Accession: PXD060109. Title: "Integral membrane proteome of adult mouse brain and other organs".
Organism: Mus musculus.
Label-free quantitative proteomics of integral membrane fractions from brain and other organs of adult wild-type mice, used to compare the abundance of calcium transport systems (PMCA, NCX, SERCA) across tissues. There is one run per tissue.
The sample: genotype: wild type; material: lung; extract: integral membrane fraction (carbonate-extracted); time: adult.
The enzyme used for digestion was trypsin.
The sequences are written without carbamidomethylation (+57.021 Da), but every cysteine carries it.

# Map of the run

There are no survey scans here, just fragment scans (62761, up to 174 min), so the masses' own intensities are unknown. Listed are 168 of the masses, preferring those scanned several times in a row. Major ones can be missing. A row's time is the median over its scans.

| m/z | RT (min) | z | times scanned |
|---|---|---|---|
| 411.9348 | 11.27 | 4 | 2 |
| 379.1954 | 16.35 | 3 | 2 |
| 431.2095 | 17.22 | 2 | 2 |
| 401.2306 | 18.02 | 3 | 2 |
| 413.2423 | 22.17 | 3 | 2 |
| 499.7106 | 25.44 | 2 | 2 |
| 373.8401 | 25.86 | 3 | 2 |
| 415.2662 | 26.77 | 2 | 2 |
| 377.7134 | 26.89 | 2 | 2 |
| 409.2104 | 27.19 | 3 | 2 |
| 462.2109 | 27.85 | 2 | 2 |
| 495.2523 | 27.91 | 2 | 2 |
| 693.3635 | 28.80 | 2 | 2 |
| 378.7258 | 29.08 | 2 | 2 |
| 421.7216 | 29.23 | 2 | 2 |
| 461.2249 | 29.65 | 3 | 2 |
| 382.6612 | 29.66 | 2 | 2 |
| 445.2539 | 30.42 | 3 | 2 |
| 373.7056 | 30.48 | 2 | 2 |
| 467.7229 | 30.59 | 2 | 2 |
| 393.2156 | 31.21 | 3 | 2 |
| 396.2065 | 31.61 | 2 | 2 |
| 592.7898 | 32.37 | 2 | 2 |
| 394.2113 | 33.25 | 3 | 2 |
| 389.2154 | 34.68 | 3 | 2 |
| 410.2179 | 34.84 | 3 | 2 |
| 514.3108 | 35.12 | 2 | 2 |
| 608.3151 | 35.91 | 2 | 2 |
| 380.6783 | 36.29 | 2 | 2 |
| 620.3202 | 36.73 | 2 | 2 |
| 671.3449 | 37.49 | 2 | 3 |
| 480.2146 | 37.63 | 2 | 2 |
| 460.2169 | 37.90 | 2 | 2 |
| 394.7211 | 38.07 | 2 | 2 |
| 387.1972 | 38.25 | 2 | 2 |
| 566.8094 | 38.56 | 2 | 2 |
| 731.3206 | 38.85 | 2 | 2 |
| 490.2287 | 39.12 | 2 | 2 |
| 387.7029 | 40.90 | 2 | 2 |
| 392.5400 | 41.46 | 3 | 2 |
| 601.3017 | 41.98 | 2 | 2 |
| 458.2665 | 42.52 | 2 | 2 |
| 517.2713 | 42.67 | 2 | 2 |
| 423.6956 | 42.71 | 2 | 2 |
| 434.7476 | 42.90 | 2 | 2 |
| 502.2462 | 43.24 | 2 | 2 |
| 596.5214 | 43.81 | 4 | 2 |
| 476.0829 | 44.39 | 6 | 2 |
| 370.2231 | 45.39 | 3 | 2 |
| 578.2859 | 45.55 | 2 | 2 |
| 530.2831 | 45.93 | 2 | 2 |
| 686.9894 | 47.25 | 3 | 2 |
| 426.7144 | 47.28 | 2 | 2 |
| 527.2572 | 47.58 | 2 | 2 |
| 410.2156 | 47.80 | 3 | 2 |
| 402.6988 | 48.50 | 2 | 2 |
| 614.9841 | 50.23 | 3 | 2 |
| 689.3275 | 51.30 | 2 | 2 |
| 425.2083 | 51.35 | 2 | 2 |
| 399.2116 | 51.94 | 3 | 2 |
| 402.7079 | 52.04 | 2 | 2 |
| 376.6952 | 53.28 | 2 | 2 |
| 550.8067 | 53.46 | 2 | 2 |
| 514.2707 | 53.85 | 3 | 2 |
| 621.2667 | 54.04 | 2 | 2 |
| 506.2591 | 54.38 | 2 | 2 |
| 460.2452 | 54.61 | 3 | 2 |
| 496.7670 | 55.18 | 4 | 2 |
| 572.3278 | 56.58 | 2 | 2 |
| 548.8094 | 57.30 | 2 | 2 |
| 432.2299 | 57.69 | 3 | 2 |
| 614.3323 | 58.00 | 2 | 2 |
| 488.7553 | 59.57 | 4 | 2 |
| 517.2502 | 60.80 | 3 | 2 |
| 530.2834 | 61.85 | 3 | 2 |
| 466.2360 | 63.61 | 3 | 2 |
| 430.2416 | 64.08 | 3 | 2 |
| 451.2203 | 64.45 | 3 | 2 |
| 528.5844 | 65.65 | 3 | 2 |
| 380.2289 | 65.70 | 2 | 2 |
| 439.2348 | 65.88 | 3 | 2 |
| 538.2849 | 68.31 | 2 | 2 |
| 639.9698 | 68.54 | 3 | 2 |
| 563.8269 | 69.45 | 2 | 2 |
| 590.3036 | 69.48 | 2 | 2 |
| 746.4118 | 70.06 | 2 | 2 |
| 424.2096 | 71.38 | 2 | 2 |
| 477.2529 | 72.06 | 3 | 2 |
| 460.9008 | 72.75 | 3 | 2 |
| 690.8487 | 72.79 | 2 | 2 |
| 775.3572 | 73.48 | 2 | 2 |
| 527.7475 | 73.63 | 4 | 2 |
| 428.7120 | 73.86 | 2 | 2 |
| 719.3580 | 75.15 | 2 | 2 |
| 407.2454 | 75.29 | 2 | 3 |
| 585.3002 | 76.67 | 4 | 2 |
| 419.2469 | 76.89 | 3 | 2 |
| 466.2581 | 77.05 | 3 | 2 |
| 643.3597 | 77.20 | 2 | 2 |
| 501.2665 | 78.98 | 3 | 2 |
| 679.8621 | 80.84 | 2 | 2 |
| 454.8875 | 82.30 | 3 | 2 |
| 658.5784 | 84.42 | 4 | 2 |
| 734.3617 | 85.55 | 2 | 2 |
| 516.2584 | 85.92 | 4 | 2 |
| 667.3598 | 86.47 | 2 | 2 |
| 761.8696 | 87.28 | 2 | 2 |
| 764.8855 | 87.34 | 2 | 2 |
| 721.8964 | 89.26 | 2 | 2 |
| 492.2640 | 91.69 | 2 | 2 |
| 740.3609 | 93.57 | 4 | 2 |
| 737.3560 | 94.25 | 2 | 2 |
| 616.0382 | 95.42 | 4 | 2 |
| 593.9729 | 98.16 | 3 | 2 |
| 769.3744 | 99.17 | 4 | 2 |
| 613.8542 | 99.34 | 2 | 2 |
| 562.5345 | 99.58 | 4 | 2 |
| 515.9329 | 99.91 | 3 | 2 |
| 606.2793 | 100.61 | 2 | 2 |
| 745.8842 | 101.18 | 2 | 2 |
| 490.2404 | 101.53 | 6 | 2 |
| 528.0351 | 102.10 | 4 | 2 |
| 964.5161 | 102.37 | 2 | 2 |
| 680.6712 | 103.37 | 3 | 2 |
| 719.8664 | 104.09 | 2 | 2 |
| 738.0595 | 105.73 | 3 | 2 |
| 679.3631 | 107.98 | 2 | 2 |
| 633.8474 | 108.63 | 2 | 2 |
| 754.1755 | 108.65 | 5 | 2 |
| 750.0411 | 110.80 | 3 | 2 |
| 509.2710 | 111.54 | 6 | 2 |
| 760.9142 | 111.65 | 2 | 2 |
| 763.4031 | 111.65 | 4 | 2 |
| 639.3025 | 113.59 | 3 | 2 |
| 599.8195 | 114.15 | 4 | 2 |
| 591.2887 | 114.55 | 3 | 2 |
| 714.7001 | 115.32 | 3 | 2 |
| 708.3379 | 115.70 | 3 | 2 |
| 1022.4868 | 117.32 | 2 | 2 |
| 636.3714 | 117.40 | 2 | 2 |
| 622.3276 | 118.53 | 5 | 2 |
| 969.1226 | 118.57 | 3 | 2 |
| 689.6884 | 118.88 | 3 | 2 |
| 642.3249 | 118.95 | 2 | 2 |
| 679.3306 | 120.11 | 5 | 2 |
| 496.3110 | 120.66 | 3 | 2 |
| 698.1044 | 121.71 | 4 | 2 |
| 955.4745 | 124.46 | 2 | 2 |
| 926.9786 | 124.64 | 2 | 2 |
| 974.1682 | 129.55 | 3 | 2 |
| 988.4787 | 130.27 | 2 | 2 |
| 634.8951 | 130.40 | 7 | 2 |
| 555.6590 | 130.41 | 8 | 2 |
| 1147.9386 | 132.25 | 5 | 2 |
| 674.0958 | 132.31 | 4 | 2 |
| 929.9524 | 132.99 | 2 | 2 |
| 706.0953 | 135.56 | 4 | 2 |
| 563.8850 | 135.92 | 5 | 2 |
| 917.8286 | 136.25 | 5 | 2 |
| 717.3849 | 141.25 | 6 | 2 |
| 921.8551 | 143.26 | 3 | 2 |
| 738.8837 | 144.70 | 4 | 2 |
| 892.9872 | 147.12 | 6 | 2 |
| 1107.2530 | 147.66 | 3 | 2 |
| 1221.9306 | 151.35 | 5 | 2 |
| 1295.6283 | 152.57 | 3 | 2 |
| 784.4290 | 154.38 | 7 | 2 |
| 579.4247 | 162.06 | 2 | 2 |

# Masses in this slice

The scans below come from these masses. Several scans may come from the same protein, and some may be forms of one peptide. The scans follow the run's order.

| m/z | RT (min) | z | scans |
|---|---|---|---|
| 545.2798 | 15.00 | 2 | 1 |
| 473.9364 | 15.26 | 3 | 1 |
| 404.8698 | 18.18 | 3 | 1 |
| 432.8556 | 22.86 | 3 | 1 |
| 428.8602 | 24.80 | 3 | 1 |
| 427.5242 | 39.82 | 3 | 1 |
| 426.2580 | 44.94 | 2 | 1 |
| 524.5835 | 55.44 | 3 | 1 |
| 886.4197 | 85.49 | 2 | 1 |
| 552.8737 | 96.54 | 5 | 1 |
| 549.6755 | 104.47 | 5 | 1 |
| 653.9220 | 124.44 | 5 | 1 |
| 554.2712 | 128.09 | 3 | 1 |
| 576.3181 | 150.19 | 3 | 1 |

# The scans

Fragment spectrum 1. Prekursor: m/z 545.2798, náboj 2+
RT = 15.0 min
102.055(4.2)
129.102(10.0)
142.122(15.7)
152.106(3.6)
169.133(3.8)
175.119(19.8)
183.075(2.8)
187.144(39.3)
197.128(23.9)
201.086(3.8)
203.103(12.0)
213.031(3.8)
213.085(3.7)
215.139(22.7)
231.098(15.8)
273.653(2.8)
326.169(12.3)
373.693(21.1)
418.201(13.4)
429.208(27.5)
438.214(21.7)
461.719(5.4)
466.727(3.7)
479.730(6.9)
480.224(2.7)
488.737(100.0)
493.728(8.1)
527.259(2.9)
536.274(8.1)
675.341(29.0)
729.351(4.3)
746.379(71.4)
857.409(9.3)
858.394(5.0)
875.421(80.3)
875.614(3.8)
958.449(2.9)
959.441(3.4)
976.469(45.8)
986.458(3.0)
Candidate peptides:
- ITEAEKNER	confident, 99%
Explained peaks: 488.737 [y8^2+], 875.421 [y7], 746.379 [y6], 976.469 [y8], 187.144 [a2], 675.341 [y5], 429.208 [y7-H2O^2+], 197.128 [b2-H2O], 215.139 [b2], 438.214 [y7^2+], 373.693 [y6^2+], 175.119 [y1], 231.098 [internal TE], 418.201 [y3], 326.169 [b3-H2O], 203.103 [internal TE-CO], 857.409 [y7-H2O], 536.274 [p-H2O^2+], 479.730 [y8-H2O^2+], 858.394 [y7-NH3], 729.351 [y6-NH3], 102.055 [imm. E], 201.086 [internal EA], 213.085 [internal TE-H2O], 959.441 [y8-NH3], 958.449 [y8-H2O], 183.075 [internal EA-H2O], 273.653 [y4^2+], 480.224 [y8-NH3^2+]

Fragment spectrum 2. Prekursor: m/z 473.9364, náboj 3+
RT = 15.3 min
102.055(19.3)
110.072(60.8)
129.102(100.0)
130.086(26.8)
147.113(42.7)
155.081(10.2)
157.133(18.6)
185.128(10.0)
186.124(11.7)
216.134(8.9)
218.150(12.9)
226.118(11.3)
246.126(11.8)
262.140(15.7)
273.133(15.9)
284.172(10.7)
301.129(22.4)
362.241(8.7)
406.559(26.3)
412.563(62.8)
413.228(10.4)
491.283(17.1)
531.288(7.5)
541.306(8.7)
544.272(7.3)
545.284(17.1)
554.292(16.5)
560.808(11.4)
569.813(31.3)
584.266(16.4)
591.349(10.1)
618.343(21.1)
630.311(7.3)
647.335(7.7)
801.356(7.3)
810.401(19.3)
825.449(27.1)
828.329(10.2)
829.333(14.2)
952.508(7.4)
Candidate peptides:
- IAPGAGKPHAHVHK	fairly confident, 90%
Explained peaks: 129.102 [y1-H2O], 412.563 [y12^3+], 110.072 [imm. H], 147.113 [y1], 569.813 [y11^2+], 825.449 [y7], 130.086 [y1-NH3], 618.343 [y12^2+], 157.133 [a2], 226.118 [internal APG], 284.172 [y2], 413.228 [y7^2+], 185.128 [b2], 541.306 [y10^2+]

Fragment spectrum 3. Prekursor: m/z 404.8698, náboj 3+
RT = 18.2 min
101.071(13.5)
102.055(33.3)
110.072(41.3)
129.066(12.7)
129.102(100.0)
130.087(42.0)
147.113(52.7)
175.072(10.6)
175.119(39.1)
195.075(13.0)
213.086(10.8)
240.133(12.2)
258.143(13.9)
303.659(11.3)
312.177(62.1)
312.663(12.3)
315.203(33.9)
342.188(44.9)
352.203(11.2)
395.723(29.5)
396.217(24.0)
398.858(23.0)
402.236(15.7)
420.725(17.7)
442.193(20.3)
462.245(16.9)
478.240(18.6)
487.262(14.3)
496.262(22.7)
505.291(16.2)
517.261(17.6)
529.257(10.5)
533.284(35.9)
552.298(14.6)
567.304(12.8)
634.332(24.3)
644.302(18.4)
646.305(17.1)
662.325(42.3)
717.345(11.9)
Candidate peptides:
- GRQPGAEDSPAK	confident, 99%
Explained peaks: 129.102 [y1-H2O], 147.113 [y1], 342.188 [b3], 130.087 [y1-NH3], 315.203 [y3], 102.055 [imm. E], 496.262 [b5], 517.261 [y5], 646.305 [y6], 402.236 [y4], 101.071 [imm. Q], 567.304 [b6], 717.345 [y7]

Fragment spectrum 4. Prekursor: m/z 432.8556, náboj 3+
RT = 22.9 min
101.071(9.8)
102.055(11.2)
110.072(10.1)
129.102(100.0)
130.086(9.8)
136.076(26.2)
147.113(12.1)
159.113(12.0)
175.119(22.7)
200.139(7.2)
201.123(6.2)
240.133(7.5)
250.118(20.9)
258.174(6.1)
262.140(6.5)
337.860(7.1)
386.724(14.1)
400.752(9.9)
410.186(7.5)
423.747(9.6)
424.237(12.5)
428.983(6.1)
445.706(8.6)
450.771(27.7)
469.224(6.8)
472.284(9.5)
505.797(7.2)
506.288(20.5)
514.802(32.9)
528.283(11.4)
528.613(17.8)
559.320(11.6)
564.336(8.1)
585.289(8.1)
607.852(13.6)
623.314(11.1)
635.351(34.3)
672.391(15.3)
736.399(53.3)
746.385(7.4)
Candidate peptides:
- NYEASM[Oxidation]SHVDK	confident, 99%
Explained peaks: 129.102 [y1-H2O], 136.076 [imm. Y], 250.118 [a2], 147.113 [y1], 102.055 [imm. E], 110.072 [imm. H], 130.086 [y1-NH3], 445.706 [y8^2+], 585.289 [y5], 410.186 [y7^2+], 262.140 [y2]

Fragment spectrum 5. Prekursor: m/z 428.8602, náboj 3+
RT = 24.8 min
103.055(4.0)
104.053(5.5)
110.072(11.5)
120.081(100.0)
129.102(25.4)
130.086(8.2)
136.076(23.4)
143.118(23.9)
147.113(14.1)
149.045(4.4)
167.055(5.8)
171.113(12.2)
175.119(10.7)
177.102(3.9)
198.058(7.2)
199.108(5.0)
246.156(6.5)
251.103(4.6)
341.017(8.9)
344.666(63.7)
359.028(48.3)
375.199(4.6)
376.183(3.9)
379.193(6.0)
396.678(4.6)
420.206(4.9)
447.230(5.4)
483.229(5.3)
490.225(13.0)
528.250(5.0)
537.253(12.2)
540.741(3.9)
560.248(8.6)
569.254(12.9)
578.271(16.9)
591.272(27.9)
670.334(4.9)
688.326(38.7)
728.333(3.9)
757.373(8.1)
Candidate peptides:
- FGDYNKEM[Oxidation]HK	confident, 99%
Explained peaks: 120.081 [imm. F], 129.102 [y1-H2O], 136.076 [imm. Y], 147.113 [y1], 569.254 [y9^2+], 537.253 [y9-CH4SO^2+], 110.072 [imm. H], 560.248 [y4], 130.086 [y1-NH3], 104.053 [imm. M], 483.229 [y7^2+], 670.334 [y5-H2O], 177.102 [a2], 540.741 [y8^2+]
Looks chimeric with: AVPTDEAR (2+), giving 171.113 [b2], 175.119 [y1], 246.156 [y2], 375.199 [y3], 490.225 [y4], 591.272 [y5], 688.326 [y6]

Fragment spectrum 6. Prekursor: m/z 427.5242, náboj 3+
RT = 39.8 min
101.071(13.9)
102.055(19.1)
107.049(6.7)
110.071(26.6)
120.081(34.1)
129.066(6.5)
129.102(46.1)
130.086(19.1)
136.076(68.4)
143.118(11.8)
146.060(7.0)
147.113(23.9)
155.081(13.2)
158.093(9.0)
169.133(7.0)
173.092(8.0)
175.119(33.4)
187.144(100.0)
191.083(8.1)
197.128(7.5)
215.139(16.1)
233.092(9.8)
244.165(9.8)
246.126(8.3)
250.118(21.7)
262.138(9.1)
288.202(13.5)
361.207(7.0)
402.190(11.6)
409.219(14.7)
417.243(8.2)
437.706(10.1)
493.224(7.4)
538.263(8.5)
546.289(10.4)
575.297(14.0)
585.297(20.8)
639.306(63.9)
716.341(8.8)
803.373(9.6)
Relative to scan 4, the neutral mass is about 15.99 Da lighter. Shared peaks include scan 4's y1, y2 and y5. Moved by the same mass, divided by the ion's charge: that scan's y7^2+ to 402.190, y8^2+ to 437.706.
Candidate peptides:
- NYEASMSHVDK	confident, 99%
Explained peaks: 136.076 [imm. Y], 129.102 [y1-H2O], 110.071 [imm. H], 147.113 [y1], 250.118 [a2], 585.297 [y5], 102.055 [imm. E], 130.086 [y1-NH3], 402.190 [y7^2+], 437.706 [y8^2+], 803.373 [y7], 262.138 [y2], 716.341 [y6], 493.224 [y9-H2O^2+], 361.207 [y3]

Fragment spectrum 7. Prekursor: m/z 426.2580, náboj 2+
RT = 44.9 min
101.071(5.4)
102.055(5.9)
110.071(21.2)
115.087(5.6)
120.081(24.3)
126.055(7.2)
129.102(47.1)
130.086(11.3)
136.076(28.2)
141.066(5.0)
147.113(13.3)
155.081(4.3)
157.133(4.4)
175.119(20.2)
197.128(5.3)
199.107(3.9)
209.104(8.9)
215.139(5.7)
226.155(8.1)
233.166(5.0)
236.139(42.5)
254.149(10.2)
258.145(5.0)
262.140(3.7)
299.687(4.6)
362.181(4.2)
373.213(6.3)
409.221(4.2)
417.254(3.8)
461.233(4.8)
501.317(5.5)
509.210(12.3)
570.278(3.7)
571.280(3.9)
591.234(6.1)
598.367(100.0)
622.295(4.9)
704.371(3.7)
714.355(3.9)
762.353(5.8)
Candidate peptides:
- [Formyl]-PKPINVR	leaning, 80%
Explained peaks: 598.367 [y5], 236.139 [b2-H2O], 175.119 [y1], 254.149 [b2], 226.155 [a2], 126.055 [b1], 501.317 [y4], 299.687 [y5^2+], 417.254 [p-H2O^2+]

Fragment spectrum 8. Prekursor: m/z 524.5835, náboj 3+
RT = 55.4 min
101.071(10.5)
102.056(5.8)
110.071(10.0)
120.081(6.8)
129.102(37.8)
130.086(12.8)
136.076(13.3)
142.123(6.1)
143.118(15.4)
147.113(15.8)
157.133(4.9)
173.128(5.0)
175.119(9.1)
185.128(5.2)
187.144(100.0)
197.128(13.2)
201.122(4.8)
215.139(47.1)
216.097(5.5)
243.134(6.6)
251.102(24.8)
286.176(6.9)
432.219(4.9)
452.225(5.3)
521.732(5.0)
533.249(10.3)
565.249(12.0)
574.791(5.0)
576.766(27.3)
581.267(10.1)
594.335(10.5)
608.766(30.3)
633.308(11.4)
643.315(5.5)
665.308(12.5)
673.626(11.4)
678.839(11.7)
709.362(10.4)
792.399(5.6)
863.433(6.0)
Candidate peptides:
- ELLSSDAM[Oxidation]KEYNR	confident, 99%
Explained peaks: 215.139 [a2], 608.766 [y10^2+], 576.766 [y10-CH4SO^2+], 136.076 [imm. Y], 665.308 [y11^2+], 565.249 [y9^2+], 633.308 [y11-CH4SO^2+], 709.362 [y5], 533.249 [y9-CH4SO^2+], 581.267 [y4], 175.119 [y1], 243.134 [b2], 863.433 [y7-CH4SO], 102.056 [a1], 792.399 [y6-CH4SO], 452.225 [y3], 521.732 [y8^2+]

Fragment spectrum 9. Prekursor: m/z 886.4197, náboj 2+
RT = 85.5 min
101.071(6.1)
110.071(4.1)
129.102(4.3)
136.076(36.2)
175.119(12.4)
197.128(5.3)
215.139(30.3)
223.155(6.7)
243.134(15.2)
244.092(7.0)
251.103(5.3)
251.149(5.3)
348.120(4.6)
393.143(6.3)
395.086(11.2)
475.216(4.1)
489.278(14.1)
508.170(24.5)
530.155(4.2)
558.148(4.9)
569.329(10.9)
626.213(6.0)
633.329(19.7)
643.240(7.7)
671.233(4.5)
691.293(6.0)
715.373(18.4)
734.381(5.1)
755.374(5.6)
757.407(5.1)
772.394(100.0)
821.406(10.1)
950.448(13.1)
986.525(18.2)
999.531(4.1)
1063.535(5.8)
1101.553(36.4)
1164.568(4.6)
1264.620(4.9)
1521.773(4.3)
Candidate peptides:
- EIYSDTLESTPM[Oxidation]LEK	confident, 99%
Explained peaks: 136.076 [imm. Y], 215.139 [a2], 633.329 [y5], 243.134 [b2], 950.448 [y8], 569.329 [y5-CH4SO], 821.406 [y7], 691.293 [b6-H2O], 1063.535 [y9], 734.381 [y6], 757.407 [y7-CH4SO], 1164.568 [y10], 129.102 [y1-H2O], 475.216 [b4-H2O], 999.531 [y9-CH4SO]

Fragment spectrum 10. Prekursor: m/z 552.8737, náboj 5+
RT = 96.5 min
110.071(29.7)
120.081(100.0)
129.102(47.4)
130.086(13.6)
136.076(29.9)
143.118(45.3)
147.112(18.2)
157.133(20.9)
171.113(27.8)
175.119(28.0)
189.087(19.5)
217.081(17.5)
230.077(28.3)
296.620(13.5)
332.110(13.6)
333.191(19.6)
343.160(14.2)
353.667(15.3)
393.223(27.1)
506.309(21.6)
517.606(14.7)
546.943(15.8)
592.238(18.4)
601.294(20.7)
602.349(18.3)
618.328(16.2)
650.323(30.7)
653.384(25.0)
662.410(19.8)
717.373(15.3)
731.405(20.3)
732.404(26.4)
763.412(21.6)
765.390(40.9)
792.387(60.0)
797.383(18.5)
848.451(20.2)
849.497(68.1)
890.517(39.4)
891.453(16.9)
Candidate peptides:
- VATYDHIGPNVCM[Oxidation]GDHKPVFLAFR	fairly confident, 90%
Explained peaks: 120.081 [imm. F], 849.497 [y7], 143.118 [a2], 765.390 [y13-CH4SO^2+], 136.076 [imm. Y], 110.071 [imm. H], 175.119 [y1], 171.113 [b2], 393.223 [y3], 653.384 [y5], 506.309 [y4], 797.383 [y13^2+], 717.373 [y12^2+]

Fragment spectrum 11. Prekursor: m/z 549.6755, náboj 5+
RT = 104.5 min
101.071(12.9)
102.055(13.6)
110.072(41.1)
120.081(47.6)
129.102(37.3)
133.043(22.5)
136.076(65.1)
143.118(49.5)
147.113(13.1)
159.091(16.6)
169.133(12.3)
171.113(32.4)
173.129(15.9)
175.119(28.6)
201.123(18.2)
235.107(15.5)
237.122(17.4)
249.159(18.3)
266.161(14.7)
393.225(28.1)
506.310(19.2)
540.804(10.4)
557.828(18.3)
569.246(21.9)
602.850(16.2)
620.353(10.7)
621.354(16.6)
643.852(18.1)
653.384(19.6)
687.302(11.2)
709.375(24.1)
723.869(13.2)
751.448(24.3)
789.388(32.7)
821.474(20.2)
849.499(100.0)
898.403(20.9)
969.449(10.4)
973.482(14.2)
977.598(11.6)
Against scan 10, the neutral mass is about 15.99 Da lighter. Shared peaks include that scan's b2, y1, y3, y4, y5 and y7. Shifted by that mass, divided by the ion's charge: that scan's y12^2+ to 709.375, y13^2+ to 789.388.
Candidate peptides:
- VATYDHIGPNVCMGDHKPVFLAFR	confident, 99%
Explained peaks: 849.499 [y7], 136.076 [imm. Y], 143.118 [a2], 120.081 [imm. F], 110.072 [imm. H], 789.388 [y13^2+], 171.113 [b2], 175.119 [y1], 393.225 [y3], 709.375 [y12^2+], 133.043 [imm. C(cam)], 653.384 [y5], 506.310 [y4], 557.828 [y9^2+], 643.852 [y11^2+], 266.161 [internal HK], 977.598 [y8], 687.302 [b6]

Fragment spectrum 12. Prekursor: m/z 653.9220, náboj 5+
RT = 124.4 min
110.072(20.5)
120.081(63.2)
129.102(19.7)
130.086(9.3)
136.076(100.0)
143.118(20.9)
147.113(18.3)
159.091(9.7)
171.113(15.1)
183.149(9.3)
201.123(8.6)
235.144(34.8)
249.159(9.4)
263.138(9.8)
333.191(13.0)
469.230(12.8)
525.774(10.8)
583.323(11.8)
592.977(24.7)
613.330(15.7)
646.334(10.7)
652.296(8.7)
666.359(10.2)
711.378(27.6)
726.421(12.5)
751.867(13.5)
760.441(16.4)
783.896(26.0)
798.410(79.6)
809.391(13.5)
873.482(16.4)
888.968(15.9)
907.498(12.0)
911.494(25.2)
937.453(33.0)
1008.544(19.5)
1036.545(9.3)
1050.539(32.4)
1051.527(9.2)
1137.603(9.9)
Candidate peptides:
- VYLDENYKSQEHFTALGSFYFLHESLK	tentative, 60%
Explained peaks: 136.076 [imm. Y], 798.410 [y14-NH3^2+], 120.081 [imm. F], 235.144 [a2], 143.118 [internal LG-CO], 110.072 [imm. H], 129.102 [y1-H2O], 147.113 [y1], 873.482 [y7], 613.330 [y5], 171.113 [internal LG], 263.138 [b2], 130.086 [y1-NH3], 1036.545 [y8], 201.123 [internal SL]
Looks chimeric with: TFHIFYQLLSGAGEHLK (3+), giving 583.323 [y5], 646.334 [b5], 711.378 [y7], 911.494 [y9], 937.453 [b7], 1050.539 [b8]

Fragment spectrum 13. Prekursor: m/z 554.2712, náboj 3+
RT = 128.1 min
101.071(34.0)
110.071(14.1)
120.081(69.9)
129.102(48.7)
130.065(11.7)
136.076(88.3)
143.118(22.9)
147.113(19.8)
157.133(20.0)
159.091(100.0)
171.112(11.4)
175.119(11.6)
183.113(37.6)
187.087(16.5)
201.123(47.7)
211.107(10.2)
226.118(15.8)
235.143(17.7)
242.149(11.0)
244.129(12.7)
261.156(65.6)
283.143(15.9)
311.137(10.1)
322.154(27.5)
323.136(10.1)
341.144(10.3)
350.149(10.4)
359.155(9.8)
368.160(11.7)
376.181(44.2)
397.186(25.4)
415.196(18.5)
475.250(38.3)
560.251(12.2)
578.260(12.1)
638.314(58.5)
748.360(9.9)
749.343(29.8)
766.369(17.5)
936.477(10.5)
Candidate peptides:
- EVWYFGLQYVDNK	confident, 99%
Explained peaks: 159.091 [imm. W], 136.076 [imm. Y], 120.081 [imm. F], 261.156 [y2], 638.314 [y5], 129.102 [y1-H2O], 201.123 [a2], 376.181 [y3], 475.250 [y4], 101.071 [imm. Q], 749.343 [y6-NH3], 322.154 [internal WY-CO], 397.186 [b3-H2O], 143.118 [internal GL-CO], 147.113 [y1], 415.196 [b3], 766.369 [y6], 283.143 [internal YF-CO], 244.129 [y2-NH3], 560.251 [b4-H2O], 578.260 [b4], 368.160 [internal YFG], 171.112 [internal GL], 242.149 [internal LQ], 936.477 [y8], 350.149 [internal WY], 211.107 [b2-H2O], 311.137 [internal YF], 748.360 [y6-H2O], 359.155 [y3-NH3]

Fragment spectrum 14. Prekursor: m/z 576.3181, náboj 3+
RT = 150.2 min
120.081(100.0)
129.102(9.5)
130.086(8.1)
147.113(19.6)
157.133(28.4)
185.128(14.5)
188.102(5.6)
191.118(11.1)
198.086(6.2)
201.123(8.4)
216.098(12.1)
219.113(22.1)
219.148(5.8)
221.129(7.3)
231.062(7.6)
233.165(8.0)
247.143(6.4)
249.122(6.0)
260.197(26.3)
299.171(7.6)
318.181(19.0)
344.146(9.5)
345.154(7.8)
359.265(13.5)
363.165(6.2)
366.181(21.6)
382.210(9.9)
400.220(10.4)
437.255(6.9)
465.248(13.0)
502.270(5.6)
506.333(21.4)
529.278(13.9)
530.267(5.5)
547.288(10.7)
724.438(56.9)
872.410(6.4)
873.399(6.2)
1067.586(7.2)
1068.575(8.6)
Candidate peptides:
- ALNTFIDDLFAFVIK	confident, 99%
Explained peaks: 120.081 [imm. F], 724.438 [y6], 157.133 [a2], 260.197 [y2], 219.113 [internal FA], 366.181 [internal FAF], 506.333 [y4], 147.113 [y1], 318.181 [internal AFV], 185.128 [b2], 529.278 [b5-H2O], 359.265 [y3], 465.248 [internal FAFV], 216.098 [internal NT], 191.118 [internal FA-CO], 547.288 [b5], 400.220 [b4], 382.210 [b4-H2O], 344.146 [internal IDD], 129.102 [y1-H2O], 130.086 [y1-NH3], 345.154 [internal NTF-H2O], 299.171 [b3], 231.062 [internal DD], 221.129 [internal TF-CO], 1067.586 [y9], 872.410 [b8-H2O], 247.143 [internal FV], 198.086 [internal NT-H2O], 363.165 [internal NTF], 873.399 [b8-NH3], 249.122 [internal TF], 219.148 [internal FV-CO], 188.102 [internal NT-CO]

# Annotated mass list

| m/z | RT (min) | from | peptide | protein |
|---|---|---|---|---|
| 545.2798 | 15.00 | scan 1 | ITEAEKNER | Ezr |
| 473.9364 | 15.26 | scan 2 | IAPGAGKPHAHVHK | Inpp5a |
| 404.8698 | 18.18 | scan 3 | GRQPGAEDSPAK | Sgpp1 |
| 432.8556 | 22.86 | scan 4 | NYEASM[Oxidation]SHVDK | Inpp5a |
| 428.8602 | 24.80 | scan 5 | FGDYNKEM[Oxidation]HK | Ezr |
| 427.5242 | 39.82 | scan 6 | NYEASMSHVDK | Inpp5a |
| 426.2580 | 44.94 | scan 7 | [Formyl]-PKPINVR (uncertain) | Ezr (or a close relative), if the peptide is right |
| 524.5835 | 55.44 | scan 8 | ELLSSDAM[Oxidation]KEYNR | Inpp5a |
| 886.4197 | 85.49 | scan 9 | EIYSDTLESTPM[Oxidation]LEK | Inpp5a |
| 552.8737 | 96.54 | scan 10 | VATYDHIGPNVCM[Oxidation]GDHKPVFLAFR | Inpp5a |
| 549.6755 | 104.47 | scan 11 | VATYDHIGPNVCMGDHKPVFLAFR | Inpp5a |
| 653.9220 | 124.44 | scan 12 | VYLDENYKSQEHFTALGSFYFLHESLK (uncertain) | Inpp5a, if the peptide is right |
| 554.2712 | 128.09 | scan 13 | EVWYFGLQYVDNK | Ezr |
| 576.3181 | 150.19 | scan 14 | ALNTFIDDLFAFVIK | Clptm1 |

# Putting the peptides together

- Scans 1, 5 and 13: 3 peptides of Ezrin (Ezr, P26040). These scans cover residues 41-53, 134-143 and 518-526 of its 586 residues. Scan 7 may belong here too.
- Scans 2, 4, 6, 8, 9, 10 and 11: 5 peptides of Inositol polyphosphate-5-phosphatase A (Inpp5a, Q7TNC9). These scans cover residues 60-70, 74-86, 134-148 and 370-407 of its 412 residues. Scan 12 may belong here too.